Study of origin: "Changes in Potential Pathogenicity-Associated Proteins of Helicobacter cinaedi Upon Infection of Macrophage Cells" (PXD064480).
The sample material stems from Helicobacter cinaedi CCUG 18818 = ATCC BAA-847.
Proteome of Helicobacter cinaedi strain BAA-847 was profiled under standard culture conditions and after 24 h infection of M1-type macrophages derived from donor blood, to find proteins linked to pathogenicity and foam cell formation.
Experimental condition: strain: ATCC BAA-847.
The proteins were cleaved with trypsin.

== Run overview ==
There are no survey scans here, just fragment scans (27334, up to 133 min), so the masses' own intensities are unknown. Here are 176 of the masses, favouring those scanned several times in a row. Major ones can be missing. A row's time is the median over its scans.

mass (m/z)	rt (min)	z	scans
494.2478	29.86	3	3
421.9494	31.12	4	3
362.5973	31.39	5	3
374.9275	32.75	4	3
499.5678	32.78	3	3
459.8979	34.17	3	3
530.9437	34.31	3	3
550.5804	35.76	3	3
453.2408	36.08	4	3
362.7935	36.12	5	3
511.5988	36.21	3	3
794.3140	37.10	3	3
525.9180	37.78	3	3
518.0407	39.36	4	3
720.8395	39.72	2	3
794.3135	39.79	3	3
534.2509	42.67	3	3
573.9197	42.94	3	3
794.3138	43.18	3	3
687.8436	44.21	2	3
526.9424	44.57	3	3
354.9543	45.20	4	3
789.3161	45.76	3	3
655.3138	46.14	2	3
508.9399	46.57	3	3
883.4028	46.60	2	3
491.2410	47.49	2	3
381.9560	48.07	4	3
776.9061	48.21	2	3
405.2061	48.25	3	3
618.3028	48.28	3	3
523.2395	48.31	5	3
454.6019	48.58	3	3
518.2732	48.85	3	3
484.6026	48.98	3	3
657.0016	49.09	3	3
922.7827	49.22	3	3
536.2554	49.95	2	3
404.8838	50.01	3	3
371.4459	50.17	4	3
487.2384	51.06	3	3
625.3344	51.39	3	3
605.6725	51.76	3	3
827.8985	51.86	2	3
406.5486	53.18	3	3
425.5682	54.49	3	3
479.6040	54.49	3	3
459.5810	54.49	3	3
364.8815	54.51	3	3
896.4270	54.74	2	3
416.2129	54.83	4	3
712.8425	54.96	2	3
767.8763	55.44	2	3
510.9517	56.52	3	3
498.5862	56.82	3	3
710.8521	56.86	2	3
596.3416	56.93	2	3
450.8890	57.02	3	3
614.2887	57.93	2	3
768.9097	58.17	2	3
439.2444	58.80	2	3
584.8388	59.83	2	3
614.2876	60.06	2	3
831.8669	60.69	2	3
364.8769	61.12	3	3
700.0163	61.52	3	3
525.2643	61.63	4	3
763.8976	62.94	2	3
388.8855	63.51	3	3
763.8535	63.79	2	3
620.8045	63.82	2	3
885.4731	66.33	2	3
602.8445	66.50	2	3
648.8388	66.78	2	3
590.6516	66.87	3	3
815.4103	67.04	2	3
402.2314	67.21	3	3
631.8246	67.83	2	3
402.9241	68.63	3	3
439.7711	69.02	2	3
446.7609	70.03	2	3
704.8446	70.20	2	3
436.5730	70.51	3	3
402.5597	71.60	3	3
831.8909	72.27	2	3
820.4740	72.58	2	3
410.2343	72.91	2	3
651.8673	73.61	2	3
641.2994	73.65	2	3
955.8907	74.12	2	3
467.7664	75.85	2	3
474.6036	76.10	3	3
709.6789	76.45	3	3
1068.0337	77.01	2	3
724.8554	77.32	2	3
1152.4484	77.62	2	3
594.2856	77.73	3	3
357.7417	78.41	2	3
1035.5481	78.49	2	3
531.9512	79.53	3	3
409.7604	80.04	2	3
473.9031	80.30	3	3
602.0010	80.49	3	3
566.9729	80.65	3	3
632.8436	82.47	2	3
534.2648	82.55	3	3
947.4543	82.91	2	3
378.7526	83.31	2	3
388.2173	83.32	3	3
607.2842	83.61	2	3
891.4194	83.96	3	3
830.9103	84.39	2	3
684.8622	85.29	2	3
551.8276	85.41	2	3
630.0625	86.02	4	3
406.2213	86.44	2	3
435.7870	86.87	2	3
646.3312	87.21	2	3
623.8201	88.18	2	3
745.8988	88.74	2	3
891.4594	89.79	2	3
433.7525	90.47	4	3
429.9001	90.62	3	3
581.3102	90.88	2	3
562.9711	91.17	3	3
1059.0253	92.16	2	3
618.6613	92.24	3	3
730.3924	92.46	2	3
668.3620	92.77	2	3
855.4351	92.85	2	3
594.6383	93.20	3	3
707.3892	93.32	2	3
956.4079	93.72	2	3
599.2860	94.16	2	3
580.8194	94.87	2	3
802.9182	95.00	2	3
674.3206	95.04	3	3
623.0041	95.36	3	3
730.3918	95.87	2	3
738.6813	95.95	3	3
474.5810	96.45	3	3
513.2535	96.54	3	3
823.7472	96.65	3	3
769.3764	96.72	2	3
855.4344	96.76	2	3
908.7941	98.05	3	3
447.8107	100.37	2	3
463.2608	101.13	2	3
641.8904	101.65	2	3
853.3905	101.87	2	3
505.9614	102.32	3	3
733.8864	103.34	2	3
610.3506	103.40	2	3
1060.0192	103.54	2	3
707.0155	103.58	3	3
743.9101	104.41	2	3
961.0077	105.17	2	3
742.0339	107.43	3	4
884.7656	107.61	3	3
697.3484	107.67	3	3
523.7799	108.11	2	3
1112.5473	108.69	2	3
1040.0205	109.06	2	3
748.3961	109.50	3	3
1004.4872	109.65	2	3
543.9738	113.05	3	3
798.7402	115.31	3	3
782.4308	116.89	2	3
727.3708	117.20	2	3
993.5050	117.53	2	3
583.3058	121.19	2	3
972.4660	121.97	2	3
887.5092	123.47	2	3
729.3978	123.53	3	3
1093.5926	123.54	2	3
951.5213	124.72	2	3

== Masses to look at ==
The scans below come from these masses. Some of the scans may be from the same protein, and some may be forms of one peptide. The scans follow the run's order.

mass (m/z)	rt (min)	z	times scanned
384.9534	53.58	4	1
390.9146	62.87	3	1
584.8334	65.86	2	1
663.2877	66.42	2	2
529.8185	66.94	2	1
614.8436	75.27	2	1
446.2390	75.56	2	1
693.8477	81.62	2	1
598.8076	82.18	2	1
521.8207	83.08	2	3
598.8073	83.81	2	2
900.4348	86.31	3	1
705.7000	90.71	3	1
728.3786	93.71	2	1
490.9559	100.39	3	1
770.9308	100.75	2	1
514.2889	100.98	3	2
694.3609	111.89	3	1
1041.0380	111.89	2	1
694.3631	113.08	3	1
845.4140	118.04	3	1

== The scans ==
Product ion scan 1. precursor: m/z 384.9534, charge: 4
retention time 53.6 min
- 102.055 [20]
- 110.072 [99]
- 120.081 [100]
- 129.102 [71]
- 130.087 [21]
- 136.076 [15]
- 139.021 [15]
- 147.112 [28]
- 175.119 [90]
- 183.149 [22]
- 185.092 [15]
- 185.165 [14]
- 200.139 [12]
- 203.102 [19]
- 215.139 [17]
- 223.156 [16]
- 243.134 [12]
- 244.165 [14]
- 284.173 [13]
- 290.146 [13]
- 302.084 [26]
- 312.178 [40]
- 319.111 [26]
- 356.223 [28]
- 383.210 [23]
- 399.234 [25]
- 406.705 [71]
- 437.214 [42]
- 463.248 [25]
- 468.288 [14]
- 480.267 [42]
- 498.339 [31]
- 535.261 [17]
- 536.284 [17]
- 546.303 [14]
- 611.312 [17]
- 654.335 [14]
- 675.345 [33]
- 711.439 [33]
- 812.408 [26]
Peptide matches:
  RIEFEHIMPAHR selected as M+1 (firm, 99%)
Source protein: Extracellular deoxyribonuclease (HCBAA847_2179, A0AAI8MQ46)
Matched peaks: 102.055 is imm E, 110.072 is imm H, 120.081 is imm F, 175.119 is y1, 215.139 is int IE-CO, 243.134 is int IE, 312.178 is y2, 399.234 is b3, 406.705 is b6^2+, 463.248 is b7^2+, 480.267 is y4, 546.303 is b4, 611.312 is y5, 675.345 is b5, 812.408 is b6

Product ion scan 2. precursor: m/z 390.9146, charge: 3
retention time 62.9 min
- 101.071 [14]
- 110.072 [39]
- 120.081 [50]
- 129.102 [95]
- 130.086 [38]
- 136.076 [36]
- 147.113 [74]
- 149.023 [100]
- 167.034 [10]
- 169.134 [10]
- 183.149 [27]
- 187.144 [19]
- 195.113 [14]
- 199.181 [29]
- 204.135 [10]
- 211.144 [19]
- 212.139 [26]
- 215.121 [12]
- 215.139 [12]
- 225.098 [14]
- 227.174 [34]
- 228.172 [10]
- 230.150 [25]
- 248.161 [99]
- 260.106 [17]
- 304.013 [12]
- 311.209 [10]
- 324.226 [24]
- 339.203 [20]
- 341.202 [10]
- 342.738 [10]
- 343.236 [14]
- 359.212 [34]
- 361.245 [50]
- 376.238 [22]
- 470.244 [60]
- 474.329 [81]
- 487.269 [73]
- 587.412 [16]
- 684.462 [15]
Peptide matches:
  KVMQPLLLTK (firm, 99%)
Source protein: Small ribosomal subunit protein uS9 (rpsI, A0AAI8QHE9)
Matched peaks: 101.071 is imm Q, 129.102 is y1-H2O, 130.086 is y1-NH3, 147.113 is y1, 187.144 is int LT-CO, 199.181 is int LL-CO, 211.144 is b2-NH3, 215.139 is int LT, 227.174 is int LL, 228.172 is b2, 230.150 is y2-H2O, 248.161 is y2, 260.106 is int MQ, 324.226 is int PLL, 339.203 is int QPL, 341.202 is b3-H2O, 342.738 is y6^2+, 343.236 is y3-H2O, 359.212 is b3, 361.245 is y3, 470.244 is b4-NH3, 474.329 is y4, 487.269 is b4, 587.412 is y5, 684.462 is y6

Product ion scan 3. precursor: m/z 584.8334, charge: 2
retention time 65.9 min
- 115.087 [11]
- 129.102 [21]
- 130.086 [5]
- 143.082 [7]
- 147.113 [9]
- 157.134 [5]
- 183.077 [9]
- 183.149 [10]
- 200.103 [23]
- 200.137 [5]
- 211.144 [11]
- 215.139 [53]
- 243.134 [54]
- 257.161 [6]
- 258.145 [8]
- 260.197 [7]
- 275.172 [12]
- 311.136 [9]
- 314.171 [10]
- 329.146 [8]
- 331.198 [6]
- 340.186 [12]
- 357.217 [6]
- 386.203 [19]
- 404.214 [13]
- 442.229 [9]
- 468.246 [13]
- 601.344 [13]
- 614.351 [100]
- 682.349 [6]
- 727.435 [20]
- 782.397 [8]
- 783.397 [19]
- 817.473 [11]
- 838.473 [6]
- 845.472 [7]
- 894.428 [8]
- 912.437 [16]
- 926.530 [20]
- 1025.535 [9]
Peptide matches:
  LEAQIPIEQK (firm, 99%)
Source protein: Dephospho-CoA kinase (coaE, A0AAI8MLY0)
Matched peaks: 129.102 is y1-H2O, 130.086 is y1-NH3, 147.113 is y1, 183.149 is int IP-CO, 200.103 is int AQ, 211.144 is int IP, 215.139 is a2, 243.134 is b2, 257.161 is y2-H2O, 258.145 is y2-NH3, 275.172 is y2, 311.136 is int EAQ-H2O, 314.171 is b3, 329.146 is int EAQ, 340.186 is int PIE, 386.203 is y3-H2O, 404.214 is y3, 442.229 is b4, 468.246 is int PIEQ, 614.351 is y5, 727.435 is y6, 838.473 is y7-NH3, 926.530 is y8

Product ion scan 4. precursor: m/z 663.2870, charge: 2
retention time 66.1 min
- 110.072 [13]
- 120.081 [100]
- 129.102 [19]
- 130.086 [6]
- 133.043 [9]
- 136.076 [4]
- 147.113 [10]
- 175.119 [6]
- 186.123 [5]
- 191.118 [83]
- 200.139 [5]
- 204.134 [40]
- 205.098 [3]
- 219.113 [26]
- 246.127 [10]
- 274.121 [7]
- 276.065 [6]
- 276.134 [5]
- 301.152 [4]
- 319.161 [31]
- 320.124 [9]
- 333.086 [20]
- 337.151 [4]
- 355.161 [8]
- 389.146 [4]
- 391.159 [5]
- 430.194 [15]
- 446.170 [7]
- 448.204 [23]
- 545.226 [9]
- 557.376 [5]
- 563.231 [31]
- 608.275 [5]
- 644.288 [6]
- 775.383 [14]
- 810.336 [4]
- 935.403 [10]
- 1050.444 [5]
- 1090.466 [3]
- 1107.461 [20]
Peptide matches:
  AFGDC[Carbamidomethyl]IVDEN[Deamidated]GK (firm, 99%)
Source protein: Dephospho-CoA kinase (coaE, A0AAI8MLY0)
Matched peaks: 120.081 is imm F, 129.102 is y1-H2O, 130.086 is y1-NH3, 133.043 is imm C(cam), 147.113 is y1, 186.123 is y2-H2O, 191.118 is a2, 204.134 is y2, 205.098 is int FG, 219.113 is b2, 246.127 is int C[Carbamidomethyl]I-CO, 274.121 is int C[Carbamidomethyl]I, 276.065 is int DC[Carbamidomethyl], 276.134 is b3, 301.152 is y3-H2O, 319.161 is y3, 320.124 is int FGD, 333.086 is int GDC[Carbamidomethyl], 389.146 is int DC[Carbamidomethyl]I, 391.159 is b4, 430.194 is y4-H2O, 446.170 is int GDC[Carbamidomethyl]I, 448.204 is y4, 563.231 is y5, 644.288 is y6-H2O, 775.383 is y7, 1050.444 is y9, 1107.461 is y10

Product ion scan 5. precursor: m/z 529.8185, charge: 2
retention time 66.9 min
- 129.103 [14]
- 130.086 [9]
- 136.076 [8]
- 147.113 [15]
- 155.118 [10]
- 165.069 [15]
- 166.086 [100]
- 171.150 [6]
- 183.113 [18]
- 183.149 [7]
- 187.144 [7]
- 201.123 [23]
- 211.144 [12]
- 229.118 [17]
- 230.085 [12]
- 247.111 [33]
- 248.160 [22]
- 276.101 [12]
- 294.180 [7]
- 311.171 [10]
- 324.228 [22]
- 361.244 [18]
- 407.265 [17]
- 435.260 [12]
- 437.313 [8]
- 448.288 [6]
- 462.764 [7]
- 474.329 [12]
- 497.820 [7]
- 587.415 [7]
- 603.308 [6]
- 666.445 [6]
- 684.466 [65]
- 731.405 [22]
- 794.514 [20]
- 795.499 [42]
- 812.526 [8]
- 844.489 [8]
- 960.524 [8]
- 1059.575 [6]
Against scan 2, the neutral mass is about 112.10 Da lighter. The peaks in common include that scan's y1, y2, y3, y4, y5 and y6. Moved by the same mass: scan 2's b3 to 247.111 (b2 here).
Peptide matches:
  VM[Oxidation]QPLLLTK (firm, 99%)
Source protein: Small ribosomal subunit protein uS9 (rpsI, A0AAI8QHE9)
Matched peaks: 129.103 is y1-H2O, 130.086 is y1-NH3, 147.113 is y1, 183.113 is b2-CH4SO, 247.111 is b2, 248.160 is y2, 311.171 is b3-CH4SO, 324.228 is int PLL, 361.244 is y3, 437.313 is int PLLL, 474.329 is y4, 497.820 is parent-CH4SO^2+, 587.415 is y5, 684.466 is y6, 794.514 is y7-H2O, 795.499 is y7-NH3, 812.526 is y7

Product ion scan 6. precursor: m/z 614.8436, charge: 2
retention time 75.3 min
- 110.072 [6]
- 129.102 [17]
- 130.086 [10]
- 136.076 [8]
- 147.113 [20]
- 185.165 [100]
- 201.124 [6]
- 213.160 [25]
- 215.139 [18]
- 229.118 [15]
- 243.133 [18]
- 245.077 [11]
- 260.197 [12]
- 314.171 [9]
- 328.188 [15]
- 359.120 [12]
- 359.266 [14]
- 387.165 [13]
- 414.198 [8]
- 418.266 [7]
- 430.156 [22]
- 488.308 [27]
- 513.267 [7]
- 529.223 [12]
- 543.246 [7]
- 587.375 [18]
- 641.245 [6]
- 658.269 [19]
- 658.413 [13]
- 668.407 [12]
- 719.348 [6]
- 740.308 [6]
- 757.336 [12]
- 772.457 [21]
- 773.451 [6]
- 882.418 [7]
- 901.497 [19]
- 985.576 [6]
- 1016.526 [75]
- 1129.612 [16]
Peptide matches:
  VLDENAVEVIK (firm, 99%)
Source protein: Dephospho-CoA kinase (coaE, A0AAI8MLY0)
Matched peaks: 129.102 is y1-H2O, 130.086 is y1-NH3, 147.113 is y1, 185.165 is a2, 201.124 is int LD-CO, 213.160 is b2, 229.118 is int LD, 245.077 is int DE, 260.197 is y2, 328.188 is b3, 359.120 is int DEN, 359.266 is y3, 414.198 is int ENAV, 430.156 is int DENA, 488.308 is y4, 587.375 is y5, 658.413 is y6, 772.457 is y7, 901.497 is y8, 1016.526 is y9, 1129.612 is y10

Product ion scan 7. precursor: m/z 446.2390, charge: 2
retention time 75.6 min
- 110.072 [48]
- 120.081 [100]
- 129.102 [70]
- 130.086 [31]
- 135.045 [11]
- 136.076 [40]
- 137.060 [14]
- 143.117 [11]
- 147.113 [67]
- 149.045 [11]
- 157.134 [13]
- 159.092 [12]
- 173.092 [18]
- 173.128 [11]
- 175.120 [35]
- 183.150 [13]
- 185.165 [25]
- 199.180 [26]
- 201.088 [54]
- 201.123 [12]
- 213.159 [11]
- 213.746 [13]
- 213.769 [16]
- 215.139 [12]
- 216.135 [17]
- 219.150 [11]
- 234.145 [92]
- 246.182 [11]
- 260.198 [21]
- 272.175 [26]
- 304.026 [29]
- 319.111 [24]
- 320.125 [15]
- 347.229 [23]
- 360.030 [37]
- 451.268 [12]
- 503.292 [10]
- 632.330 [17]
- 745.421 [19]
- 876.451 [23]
Peptide matches:
  KMEAEKR (fair, 65%)
Source protein: Extracellular deoxyribonuclease (HCBAA847_2179, A0AAI8MQ46), if the peptide is right
Matched peaks: 175.120 is y1, 503.292 is y4, 632.330 is y5

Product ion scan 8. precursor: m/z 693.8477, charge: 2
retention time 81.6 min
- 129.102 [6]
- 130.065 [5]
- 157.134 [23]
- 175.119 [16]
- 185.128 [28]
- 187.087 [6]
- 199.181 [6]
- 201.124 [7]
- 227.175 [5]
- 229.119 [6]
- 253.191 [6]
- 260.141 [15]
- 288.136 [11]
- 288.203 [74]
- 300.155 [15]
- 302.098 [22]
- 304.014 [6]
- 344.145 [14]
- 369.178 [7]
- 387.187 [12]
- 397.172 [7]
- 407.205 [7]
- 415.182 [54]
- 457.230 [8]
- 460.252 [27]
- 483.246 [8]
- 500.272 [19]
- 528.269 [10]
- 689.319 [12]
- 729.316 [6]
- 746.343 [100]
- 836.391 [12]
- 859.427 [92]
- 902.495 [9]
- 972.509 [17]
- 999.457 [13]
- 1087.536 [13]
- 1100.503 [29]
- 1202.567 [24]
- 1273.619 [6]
Peptide matches:
  LADDIIGNDGDLR (firm, 99%)
Source protein: Dephospho-CoA kinase (coaE, A0AAI8MLY0)
Matched peaks: 157.134 is a2, 175.119 is y1, 185.128 is b2, 199.181 is int II-CO, 201.124 is int DI-CO, 227.175 is int II, 229.119 is int DI, 288.203 is y2, 300.155 is b3, 302.098 is int ADD, 344.145 is int DDI, 387.187 is a4, 397.172 is b4-H2O, 415.182 is b4, 457.230 is int DDII, 460.252 is y4, 500.272 is a5, 528.269 is b5, 689.319 is y6, 729.316 is y7-NH3, 746.343 is y7, 859.427 is y8, 972.509 is y9, 1087.536 is y10, 1202.567 is y11
Apparently also in the isolation window: TWTYSNIDTMR (2+, m/z 694.32): 288.136 is b2, 407.205 is y3, 836.391 is y7, 999.457 is y8, 1100.503 is y9

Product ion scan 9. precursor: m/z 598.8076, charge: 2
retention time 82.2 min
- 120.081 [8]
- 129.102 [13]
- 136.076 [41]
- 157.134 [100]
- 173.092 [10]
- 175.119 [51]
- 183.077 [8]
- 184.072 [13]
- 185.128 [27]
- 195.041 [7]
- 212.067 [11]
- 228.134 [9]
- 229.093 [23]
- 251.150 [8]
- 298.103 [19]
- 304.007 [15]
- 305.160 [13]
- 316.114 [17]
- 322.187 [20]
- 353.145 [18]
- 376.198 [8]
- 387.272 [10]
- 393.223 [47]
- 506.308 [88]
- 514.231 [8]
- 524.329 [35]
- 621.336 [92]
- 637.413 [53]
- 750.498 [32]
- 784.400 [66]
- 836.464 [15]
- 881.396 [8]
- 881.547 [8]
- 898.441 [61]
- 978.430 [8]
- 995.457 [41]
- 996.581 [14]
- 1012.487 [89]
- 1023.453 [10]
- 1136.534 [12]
Peptide matches:
  ALNNYDIAFR (firm, 99%)
Source protein: Small ribosomal subunit protein uS9 (rpsI, A0AAI8QHE9)
Matched peaks: 120.081 is imm F, 136.076 is imm Y, 157.134 is a2, 175.119 is y1, 185.128 is b2, 228.134 is int LN, 229.093 is int NN, 305.160 is y2-NH3, 322.187 is y2, 376.198 is y3-NH3, 393.223 is y3, 506.308 is y4, 621.336 is y5, 784.400 is y6, 898.441 is y7, 995.457 is y8-NH3, 1012.487 is y8

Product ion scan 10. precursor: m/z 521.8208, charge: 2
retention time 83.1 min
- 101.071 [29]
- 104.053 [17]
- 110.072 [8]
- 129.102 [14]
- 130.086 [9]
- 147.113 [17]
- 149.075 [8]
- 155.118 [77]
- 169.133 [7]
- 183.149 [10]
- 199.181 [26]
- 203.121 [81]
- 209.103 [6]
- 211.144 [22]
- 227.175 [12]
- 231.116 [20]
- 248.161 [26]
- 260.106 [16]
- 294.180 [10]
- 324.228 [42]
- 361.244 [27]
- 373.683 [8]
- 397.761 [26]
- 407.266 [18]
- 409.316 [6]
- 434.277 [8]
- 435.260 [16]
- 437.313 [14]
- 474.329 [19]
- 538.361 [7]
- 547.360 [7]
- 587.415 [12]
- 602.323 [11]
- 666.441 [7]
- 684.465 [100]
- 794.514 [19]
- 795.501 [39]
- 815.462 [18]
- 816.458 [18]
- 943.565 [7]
Relative to scan 5, this peptide measures about 16.00 Da lighter. The peaks in common include that scan's y1, y2, y3, y4, y5 and y6. Shifted by that mass: scan 5's b2 to 231.116.
Peptide matches:
  VMQPLLLTK (firm, 99%)
Source protein: Small ribosomal subunit protein uS9 (rpsI, A0AAI8QHE9)
Matched peaks: 101.071 is imm Q, 104.053 is imm M, 129.102 is y1-H2O, 130.086 is y1-NH3, 147.113 is y1, 183.149 is int PL-CO, 199.181 is int LL-CO, 203.121 is a2, 211.144 is int PL, 227.175 is int LL, 231.116 is b2, 248.161 is y2, 260.106 is int MQ, 324.228 is int PLL, 361.244 is y3, 397.761 is y7-H2O^2+, 437.313 is int PLLL, 474.329 is y4, 538.361 is int PLLLT, 587.415 is y5, 684.465 is y6, 794.514 is y7-H2O, 795.501 is y7-NH3, 943.565 is y8

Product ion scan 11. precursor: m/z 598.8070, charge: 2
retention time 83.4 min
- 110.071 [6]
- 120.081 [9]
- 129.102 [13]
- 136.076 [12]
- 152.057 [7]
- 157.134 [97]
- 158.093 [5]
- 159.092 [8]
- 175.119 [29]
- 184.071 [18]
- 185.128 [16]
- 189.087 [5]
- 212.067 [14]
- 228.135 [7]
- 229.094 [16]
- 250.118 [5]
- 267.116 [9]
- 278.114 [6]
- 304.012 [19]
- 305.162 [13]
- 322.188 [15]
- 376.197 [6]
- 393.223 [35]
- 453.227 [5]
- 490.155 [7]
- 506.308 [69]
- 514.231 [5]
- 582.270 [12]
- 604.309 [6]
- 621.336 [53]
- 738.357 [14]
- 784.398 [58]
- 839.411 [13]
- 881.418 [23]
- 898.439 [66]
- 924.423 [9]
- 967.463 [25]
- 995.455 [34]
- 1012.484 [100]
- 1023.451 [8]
The same precursor as scan 9. Shared peaks include that scan's y1, y2, y3, y4, y5, y6, y7 and y8.
Peptide matches:
  ALNNYDIAFR (firm, 99%)
Source protein: Small ribosomal subunit protein uS9 (rpsI, A0AAI8QHE9)
Matched peaks: 120.081 is imm F, 136.076 is imm Y, 157.134 is a2, 158.093 is y1-NH3, 175.119 is y1, 185.128 is b2, 228.135 is int LN, 229.094 is int NN, 250.118 is int NY-CO, 278.114 is int NY, 305.162 is y2-NH3, 322.188 is y2, 376.197 is y3-NH3, 393.223 is y3, 506.308 is y4, 604.309 is y5-NH3, 621.336 is y5, 784.398 is y6, 881.418 is y7-NH3, 898.439 is y7, 995.455 is y8-NH3, 1012.484 is y8

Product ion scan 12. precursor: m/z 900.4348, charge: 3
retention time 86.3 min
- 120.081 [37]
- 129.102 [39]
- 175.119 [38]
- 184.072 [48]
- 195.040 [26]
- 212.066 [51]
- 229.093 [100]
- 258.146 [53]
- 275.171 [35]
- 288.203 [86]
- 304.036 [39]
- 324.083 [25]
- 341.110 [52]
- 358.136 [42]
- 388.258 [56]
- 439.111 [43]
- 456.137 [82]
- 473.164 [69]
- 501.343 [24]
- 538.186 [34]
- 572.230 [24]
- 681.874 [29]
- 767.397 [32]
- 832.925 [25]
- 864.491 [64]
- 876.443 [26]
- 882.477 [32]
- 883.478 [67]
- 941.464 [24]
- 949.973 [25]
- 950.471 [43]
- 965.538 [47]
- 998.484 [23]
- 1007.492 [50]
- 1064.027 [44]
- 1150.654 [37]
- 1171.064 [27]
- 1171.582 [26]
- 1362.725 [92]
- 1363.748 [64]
Peptide matches: none found

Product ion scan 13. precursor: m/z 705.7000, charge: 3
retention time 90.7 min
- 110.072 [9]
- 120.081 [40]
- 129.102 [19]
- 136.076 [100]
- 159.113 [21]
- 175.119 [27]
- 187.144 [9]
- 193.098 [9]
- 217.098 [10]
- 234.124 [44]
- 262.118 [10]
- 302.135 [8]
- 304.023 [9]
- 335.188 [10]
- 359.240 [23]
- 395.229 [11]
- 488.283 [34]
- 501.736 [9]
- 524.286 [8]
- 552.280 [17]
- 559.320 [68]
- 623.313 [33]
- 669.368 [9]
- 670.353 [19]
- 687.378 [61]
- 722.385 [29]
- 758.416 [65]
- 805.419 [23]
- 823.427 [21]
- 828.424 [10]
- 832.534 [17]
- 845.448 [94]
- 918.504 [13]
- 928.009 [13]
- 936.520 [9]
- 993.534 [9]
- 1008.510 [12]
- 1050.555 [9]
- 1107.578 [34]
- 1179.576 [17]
Peptide matches:
  SVDIHAVTLGGGYSAQAEALR (firm, 99%)
Source protein: Small ribosomal subunit protein uS9 (rpsI, A0AAI8QHE9)
Matched peaks: 110.072 is imm H, 136.076 is imm Y, 159.113 is a2, 175.119 is y1, 302.135 is b3, 335.188 is y6-H2O^2+, 359.240 is y3, 488.283 is y4, 524.286 is a5, 552.280 is b5, 559.320 is y5, 623.313 is b6, 669.368 is y6-H2O, 670.353 is y6-NH3, 687.378 is y6, 722.385 is b7, 758.416 is y7, 805.419 is b8-H2O, 823.427 is b8, 828.424 is y8-NH3, 845.448 is y8, 918.504 is b9-H2O, 936.520 is b9, 993.534 is b10, 1008.510 is y9, 1050.555 is b11, 1107.578 is b12, 1179.576 is y12

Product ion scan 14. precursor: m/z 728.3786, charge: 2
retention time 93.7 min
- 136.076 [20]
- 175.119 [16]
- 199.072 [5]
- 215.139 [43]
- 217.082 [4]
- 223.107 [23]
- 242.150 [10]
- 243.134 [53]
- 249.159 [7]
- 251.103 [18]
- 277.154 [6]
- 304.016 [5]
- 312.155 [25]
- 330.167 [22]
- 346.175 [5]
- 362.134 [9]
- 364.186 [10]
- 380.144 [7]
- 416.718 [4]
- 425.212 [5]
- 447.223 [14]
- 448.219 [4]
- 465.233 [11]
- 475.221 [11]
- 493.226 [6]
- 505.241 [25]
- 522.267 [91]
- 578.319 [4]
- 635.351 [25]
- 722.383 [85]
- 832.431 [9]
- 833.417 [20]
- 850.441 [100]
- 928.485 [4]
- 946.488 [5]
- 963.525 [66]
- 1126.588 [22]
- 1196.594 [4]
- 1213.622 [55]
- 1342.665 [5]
Peptide matches:
  LESYLQSLPSYR (firm, 99%)
Source protein: Dephospho-CoA kinase (coaE, A0AAI8MLY0)
Matched peaks: 136.076 is imm Y, 175.119 is y1, 199.072 is int ES-H2O, 215.139 is a2, 217.082 is int ES, 223.107 is int SY-CO, 242.150 is int LQ, 243.134 is b2, 249.159 is int YL-CO, 251.103 is int SY, 277.154 is int YL, 312.155 is b3-H2O, 330.167 is b3, 346.175 is int SYL-H2O, 362.134 is int ESY-H2O, 364.186 is int SYL, 380.144 is int ESY, 416.718 is y7-H2O^2+, 425.212 is y3, 465.233 is a4, 475.221 is b4-H2O, 493.226 is b4, 505.241 is y4-NH3, 522.267 is y4, 635.351 is y5, 722.383 is y6, 832.431 is y7-H2O, 833.417 is y7-NH3, 850.441 is y7, 963.525 is y8, 1126.588 is y9, 1196.594 is y10-NH3, 1213.622 is y10, 1342.665 is y11

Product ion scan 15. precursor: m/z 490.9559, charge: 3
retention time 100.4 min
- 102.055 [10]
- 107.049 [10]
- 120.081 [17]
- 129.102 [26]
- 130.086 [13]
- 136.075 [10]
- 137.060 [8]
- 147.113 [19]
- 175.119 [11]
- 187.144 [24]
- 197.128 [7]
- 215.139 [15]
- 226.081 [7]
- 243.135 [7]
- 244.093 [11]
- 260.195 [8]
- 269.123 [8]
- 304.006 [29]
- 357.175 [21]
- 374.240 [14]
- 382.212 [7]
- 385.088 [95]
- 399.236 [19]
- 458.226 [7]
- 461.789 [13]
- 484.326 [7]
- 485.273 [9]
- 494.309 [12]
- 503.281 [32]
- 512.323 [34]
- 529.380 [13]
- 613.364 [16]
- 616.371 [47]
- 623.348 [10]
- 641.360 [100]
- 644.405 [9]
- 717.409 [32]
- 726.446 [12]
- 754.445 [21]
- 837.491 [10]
Peptide matches:
  ERLLELTLENIK (firm, 99%)
Source protein: 4-phosphoerythronate dehydrogenase (pdxB, A0ABN0B835)
Matched peaks: 102.055 is a1, 129.102 is y1-H2O, 130.086 is y1-NH3, 147.113 is y1, 187.144 is int LT-CO, 197.128 is int LT-H2O, 215.139 is int LT, 226.081 is int EN-H2O, 243.135 is y4-H2O^2+, 244.093 is int EN, 260.195 is y2, 269.123 is b2-NH3, 357.175 is int LEN, 374.240 is y3, 382.212 is b3-NH3, 399.236 is b3, 458.226 is int TLEN, 484.326 is a4, 485.273 is parent-NH3^3+, 494.309 is b4-H2O, 503.281 is y4, 512.323 is b4, 613.364 is a5, 616.371 is y5, 623.348 is b5-H2O, 641.360 is b5, 717.409 is y6, 726.446 is a6, 754.445 is b6, 837.491 is b7-H2O

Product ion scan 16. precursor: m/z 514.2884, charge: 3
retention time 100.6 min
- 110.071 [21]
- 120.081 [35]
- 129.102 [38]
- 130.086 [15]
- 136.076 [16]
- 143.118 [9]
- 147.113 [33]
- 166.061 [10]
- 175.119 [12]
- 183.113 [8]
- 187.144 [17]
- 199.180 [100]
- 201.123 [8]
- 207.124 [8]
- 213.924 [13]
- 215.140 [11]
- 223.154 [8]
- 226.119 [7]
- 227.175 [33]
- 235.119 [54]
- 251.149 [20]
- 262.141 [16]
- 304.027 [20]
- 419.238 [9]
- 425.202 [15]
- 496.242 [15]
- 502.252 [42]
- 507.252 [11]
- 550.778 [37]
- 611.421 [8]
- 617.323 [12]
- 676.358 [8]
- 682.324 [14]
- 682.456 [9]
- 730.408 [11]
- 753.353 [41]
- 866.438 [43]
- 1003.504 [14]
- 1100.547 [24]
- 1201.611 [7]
Peptide matches:
  ILITPHLAWAYDK (firm, 99%)
Source protein: 4-phosphoerythronate dehydrogenase (pdxB, A0ABN0B835)
Matched peaks: 110.071 is imm H, 129.102 is y1-H2O, 130.086 is y1-NH3, 136.076 is imm Y, 147.113 is y1, 187.144 is int IT-CO, 199.180 is a2, 207.124 is int PH-CO, 215.140 is int IT, 223.154 is int HL-CO, 227.175 is b2, 235.119 is int PH, 251.149 is int HL, 262.141 is y2, 419.238 is int PHLA, 425.202 is y3, 496.242 is y4, 502.252 is y8^2+, 550.778 is y9^2+, 676.358 is int PHLAWA, 682.324 is y5, 753.353 is y6, 866.438 is y7, 1003.504 is y8, 1100.547 is y9, 1201.611 is y10

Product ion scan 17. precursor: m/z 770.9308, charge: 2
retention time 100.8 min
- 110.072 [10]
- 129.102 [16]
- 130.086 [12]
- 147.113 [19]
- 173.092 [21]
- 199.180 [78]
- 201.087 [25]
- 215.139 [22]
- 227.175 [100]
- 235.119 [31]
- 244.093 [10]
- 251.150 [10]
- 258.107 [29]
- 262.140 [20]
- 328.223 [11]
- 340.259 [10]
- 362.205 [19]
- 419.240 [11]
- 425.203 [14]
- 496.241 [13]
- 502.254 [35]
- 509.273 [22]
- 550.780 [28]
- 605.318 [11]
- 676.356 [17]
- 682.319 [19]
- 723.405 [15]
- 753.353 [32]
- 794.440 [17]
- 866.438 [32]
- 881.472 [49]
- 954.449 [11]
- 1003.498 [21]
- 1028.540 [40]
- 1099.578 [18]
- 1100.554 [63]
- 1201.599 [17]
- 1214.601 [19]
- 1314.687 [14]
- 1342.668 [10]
Same neutral mass as scan 16, in a different charge state and at about the same time. Shared peaks include scan 16's y5, y6, y7, y8, y8^2+, y9, y9^2+ and y10.
Peptide matches:
  ILITPHLAWAYDK (firm, 99%)
Source protein: 4-phosphoerythronate dehydrogenase (pdxB, A0ABN0B835)
Matched peaks: 110.072 is imm H, 129.102 is y1-H2O, 130.086 is y1-NH3, 147.113 is y1, 199.180 is a2, 215.139 is int IT, 227.175 is b2, 235.119 is int PH, 251.150 is int HL, 262.140 is y2, 328.223 is int LIT, 340.259 is b3, 419.240 is int PHLA, 425.203 is y3, 496.241 is y4, 502.254 is y8^2+, 550.780 is y9^2+, 605.318 is int PHLAW, 676.356 is int PHLAWA, 682.319 is y5, 753.353 is y6, 866.438 is y7, 1003.498 is y8, 1100.554 is y9, 1201.599 is y10, 1314.687 is y11

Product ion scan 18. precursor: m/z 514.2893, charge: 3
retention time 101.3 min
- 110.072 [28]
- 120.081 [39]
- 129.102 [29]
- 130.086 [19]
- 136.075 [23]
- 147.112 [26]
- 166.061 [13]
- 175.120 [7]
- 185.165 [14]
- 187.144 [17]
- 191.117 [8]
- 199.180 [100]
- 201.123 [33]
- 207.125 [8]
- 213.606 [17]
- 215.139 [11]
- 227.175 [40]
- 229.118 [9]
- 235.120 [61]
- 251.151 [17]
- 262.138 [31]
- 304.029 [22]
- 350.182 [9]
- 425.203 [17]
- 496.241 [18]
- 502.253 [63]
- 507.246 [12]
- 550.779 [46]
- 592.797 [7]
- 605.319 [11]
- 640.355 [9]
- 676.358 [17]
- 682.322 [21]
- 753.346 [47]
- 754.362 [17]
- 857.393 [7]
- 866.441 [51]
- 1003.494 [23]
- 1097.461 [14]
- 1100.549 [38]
The same neutral mass as scan 17, in a different charge state. Shared peaks include scan 17's y3, y4, y5, y7, y8, y8^2+, y9 and y9^2+.
Peptide matches:
  ILITPHLAWAYDK (firm, 99%)
Source protein: 4-phosphoerythronate dehydrogenase (pdxB, A0ABN0B835)
Matched peaks: 110.072 is imm H, 129.102 is y1-H2O, 130.086 is y1-NH3, 136.075 is imm Y, 147.112 is y1, 187.144 is int IT-CO, 199.180 is a2, 207.125 is int PH-CO, 215.139 is int IT, 227.175 is b2, 235.120 is int PH, 251.151 is int HL, 262.138 is y2, 425.203 is y3, 496.241 is y4, 502.253 is y8^2+, 550.779 is y9^2+, 592.797 is y10-NH3^2+, 605.319 is int PHLAW, 640.355 is b11^2+, 676.358 is int PHLAWA, 682.322 is y5, 866.441 is y7, 1003.494 is y8, 1100.549 is y9

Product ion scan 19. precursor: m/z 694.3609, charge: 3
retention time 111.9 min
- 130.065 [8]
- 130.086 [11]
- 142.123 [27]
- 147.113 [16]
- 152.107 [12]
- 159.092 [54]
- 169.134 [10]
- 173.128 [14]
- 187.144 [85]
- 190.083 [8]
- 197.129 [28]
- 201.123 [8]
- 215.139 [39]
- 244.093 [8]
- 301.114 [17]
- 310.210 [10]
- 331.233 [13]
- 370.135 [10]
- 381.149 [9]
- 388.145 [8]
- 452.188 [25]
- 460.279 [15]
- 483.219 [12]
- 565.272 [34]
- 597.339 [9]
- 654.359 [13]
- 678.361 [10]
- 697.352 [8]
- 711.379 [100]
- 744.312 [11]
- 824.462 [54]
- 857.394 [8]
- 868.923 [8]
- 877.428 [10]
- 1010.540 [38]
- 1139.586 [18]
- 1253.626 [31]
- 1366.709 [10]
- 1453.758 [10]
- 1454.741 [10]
Peptide matches:
  LTIN[Deamidated]GQSLNEWLGGHEAIK (good, 95%)
Source protein: Small ribosomal subunit protein uS9 (rpsI, A0AAI8QHE9)
Matched peaks: 130.086 is y1-NH3, 147.113 is y1, 159.092 is imm W, 173.128 is int SL-CO, 187.144 is a2, 197.129 is b2-H2O, 201.123 is int SL, 215.139 is b2, 244.093 is int NE, 301.114 is int N[Deamidated]GQ, 310.210 is b3-H2O, 331.233 is y3, 381.149 is int GGHE, 388.145 is int N[Deamidated]GQS, 460.279 is y4, 597.339 is y5, 654.359 is y6, 697.352 is b7-H2O, 711.379 is y7, 824.462 is y8, 868.923 is y16-NH3^2+, 877.428 is y16^2+, 1010.540 is y9, 1139.586 is y10, 1253.626 is y11, 1366.709 is y12

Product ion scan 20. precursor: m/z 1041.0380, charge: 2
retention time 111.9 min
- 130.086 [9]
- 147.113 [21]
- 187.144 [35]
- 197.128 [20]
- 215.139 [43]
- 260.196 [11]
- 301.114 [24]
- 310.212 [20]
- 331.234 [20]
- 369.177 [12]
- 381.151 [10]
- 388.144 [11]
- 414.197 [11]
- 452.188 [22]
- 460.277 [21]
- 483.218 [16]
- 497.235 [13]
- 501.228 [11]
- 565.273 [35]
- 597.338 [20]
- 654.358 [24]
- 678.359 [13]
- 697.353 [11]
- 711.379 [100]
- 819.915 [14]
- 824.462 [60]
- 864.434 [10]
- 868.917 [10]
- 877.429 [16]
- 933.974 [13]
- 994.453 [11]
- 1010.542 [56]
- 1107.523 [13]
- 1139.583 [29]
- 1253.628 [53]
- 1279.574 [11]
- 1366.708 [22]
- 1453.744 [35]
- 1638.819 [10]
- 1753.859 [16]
Same neutral mass as scan 19, at another charge and at about the same time. Recurring here: that scan's y6, y7, y8, y9, y10, y11, y12 and y16^2+.
Peptide matches:
  LTIN[Deamidated]GQSLNEWLGGHEAIK (firm, 99%)
Source protein: Small ribosomal subunit protein uS9 (rpsI, A0AAI8QHE9)
Matched peaks: 130.086 is y1-NH3, 147.113 is y1, 187.144 is a2, 197.128 is b2-H2O, 215.139 is b2, 260.196 is y2, 301.114 is int N[Deamidated]GQ, 310.212 is b3-H2O, 331.234 is y3, 381.151 is int GGHE, 388.144 is int N[Deamidated]GQS, 414.197 is int IN[Deamidated]GQ, 460.277 is y4, 597.338 is y5, 654.358 is y6, 697.353 is b7-H2O, 711.379 is y7, 819.915 is y15^2+, 824.462 is y8, 868.917 is y16-NH3^2+, 877.429 is y16^2+, 933.974 is y17^2+, 1010.542 is y9, 1139.583 is y10, 1253.628 is y11, 1366.708 is y12, 1453.744 is y13, 1638.819 is y15, 1753.859 is y16

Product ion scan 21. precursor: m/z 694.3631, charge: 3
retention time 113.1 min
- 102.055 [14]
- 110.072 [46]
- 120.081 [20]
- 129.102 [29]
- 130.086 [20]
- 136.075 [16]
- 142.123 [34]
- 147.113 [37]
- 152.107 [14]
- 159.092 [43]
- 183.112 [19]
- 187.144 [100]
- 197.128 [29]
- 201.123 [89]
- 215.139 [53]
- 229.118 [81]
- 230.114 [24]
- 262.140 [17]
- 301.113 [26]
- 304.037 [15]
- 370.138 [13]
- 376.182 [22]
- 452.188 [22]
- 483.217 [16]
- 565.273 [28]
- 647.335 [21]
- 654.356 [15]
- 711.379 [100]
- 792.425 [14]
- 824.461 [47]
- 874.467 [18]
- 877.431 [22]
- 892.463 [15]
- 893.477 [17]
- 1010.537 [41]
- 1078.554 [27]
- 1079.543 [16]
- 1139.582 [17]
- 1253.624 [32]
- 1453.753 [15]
The same neutral mass as scan 20, in a different charge state. Shared peaks include that scan's y6, y7, y8, y9, y10, y11, y13 and y16^2+.
Peptide matches:
  LTIN[Deamidated]GQSLNEWLGGHEAIK (good, 95%)
Source protein: Small ribosomal subunit protein uS9 (rpsI, A0AAI8QHE9)
Matched peaks: 102.055 is imm E, 110.072 is imm H, 129.102 is y1-H2O, 130.086 is y1-NH3, 147.113 is y1, 159.092 is imm W, 183.112 is int SL-H2O, 187.144 is a2, 197.128 is b2-H2O, 201.123 is int SL, 215.139 is b2, 229.118 is int IN[Deamidated], 301.113 is int N[Deamidated]GQ, 654.356 is y6, 711.379 is y7, 824.461 is y8, 877.431 is y16^2+, 1010.537 is y9, 1139.582 is y10, 1253.624 is y11, 1453.753 is y13

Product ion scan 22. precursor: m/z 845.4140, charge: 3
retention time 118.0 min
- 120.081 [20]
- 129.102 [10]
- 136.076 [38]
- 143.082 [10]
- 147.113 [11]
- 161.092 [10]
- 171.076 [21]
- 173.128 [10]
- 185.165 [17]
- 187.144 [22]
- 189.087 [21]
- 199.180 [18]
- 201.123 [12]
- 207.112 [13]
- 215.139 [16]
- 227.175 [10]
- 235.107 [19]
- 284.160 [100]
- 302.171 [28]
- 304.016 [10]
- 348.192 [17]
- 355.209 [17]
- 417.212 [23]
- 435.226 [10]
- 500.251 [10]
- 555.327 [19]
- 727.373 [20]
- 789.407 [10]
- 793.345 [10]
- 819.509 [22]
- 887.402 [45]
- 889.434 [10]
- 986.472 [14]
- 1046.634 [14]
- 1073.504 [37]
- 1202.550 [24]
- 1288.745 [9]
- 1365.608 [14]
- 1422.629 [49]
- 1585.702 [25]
Peptide matches:
  STLVSFLSLYGYESVC[Carbamidomethyl]GDSIAHK selected as M+1 (firm, 99%)
Source protein: Dephospho-CoA kinase (coaE, A0AAI8MLY0)
Matched peaks: 120.081 is imm F, 129.102 is y1-H2O, 136.076 is imm Y, 147.113 is y1, 161.092 is a2, 171.076 is b2-H2O, 173.128 is int LS-CO, 187.144 is int TL-CO, 189.087 is b2, 201.123 is int LS, 207.112 is int SF-CO, 215.139 is int TL, 235.107 is int SF, 284.160 is b3-H2O, 302.171 is b3, 348.192 is int SFL, 355.209 is y3, 435.226 is int SFLS, 555.327 is y5, 727.373 is y7, 793.345 is y14^2+, 887.402 is y8, 986.472 is y9, 1073.504 is y10, 1202.550 is y11, 1365.608 is y12, 1422.629 is y13, 1585.702 is y14

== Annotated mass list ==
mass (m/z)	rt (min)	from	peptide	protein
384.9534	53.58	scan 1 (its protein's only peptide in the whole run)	RIEFEHIMPAHR selected as M+1	Extracellular deoxyribonuclease (A0AAI8MQ46) (rests on one peptide)
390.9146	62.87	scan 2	KVMQPLLLTK	rpsI
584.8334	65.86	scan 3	LEAQIPIEQK	coaE
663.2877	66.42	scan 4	AFGDC[Carbamidomethyl]IVDEN[Deamidated]GK	coaE
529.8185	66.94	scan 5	VM[Oxidation]QPLLLTK	rpsI
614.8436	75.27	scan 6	VLDENAVEVIK	coaE
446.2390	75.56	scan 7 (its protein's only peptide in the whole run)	KMEAEKR (uncertain)	Extracellular deoxyribonuclease (A0AAI8MQ46), if the peptide is right (rests on one peptide)
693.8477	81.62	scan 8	LADDIIGNDGDLR	coaE
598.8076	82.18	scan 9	ALNNYDIAFR	rpsI
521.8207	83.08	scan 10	VMQPLLLTK	rpsI
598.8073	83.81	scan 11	ALNNYDIAFR	rpsI
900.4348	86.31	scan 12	not assigned	-
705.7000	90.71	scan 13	SVDIHAVTLGGGYSAQAEALR	rpsI
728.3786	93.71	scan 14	LESYLQSLPSYR	coaE
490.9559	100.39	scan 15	ERLLELTLENIK	pdxB
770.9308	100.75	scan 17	ILITPHLAWAYDK	pdxB
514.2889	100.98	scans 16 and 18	ILITPHLAWAYDK	pdxB
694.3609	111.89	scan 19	LTIN[Deamidated]GQSLNEWLGGHEAIK	rpsI
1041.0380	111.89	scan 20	LTIN[Deamidated]GQSLNEWLGGHEAIK	rpsI
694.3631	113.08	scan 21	LTIN[Deamidated]GQSLNEWLGGHEAIK	rpsI
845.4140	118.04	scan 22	STLVSFLSLYGYESVC[Carbamidomethyl]GDSIAHK selected as M+1	coaE

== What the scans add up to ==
- Scans 2, 5, 9, 10, 11, 13, 19, 20 and 21: 5 peptides of Small ribosomal subunit protein uS9 (rpsI, A0AAI8QHE9). These scans cover residues 26-44, 46-55, 59-79 and 85-94 of its 129 residues.
- Scans 3, 4, 6, 8, 14 and 22: 6 peptides of Dephospho-CoA kinase (coaE, A0AAI8MLY0). These scans cover residues 19-64, 160-169, 172-184 and 190-201 of its 202 residues.
- Scans 15, 16, 17 and 18: 2 peptides of 4-phosphoerythronate dehydrogenase (pdxB, A0ABN0B835). These scans cover residues 279-291 and 294-305 of its 307 residues.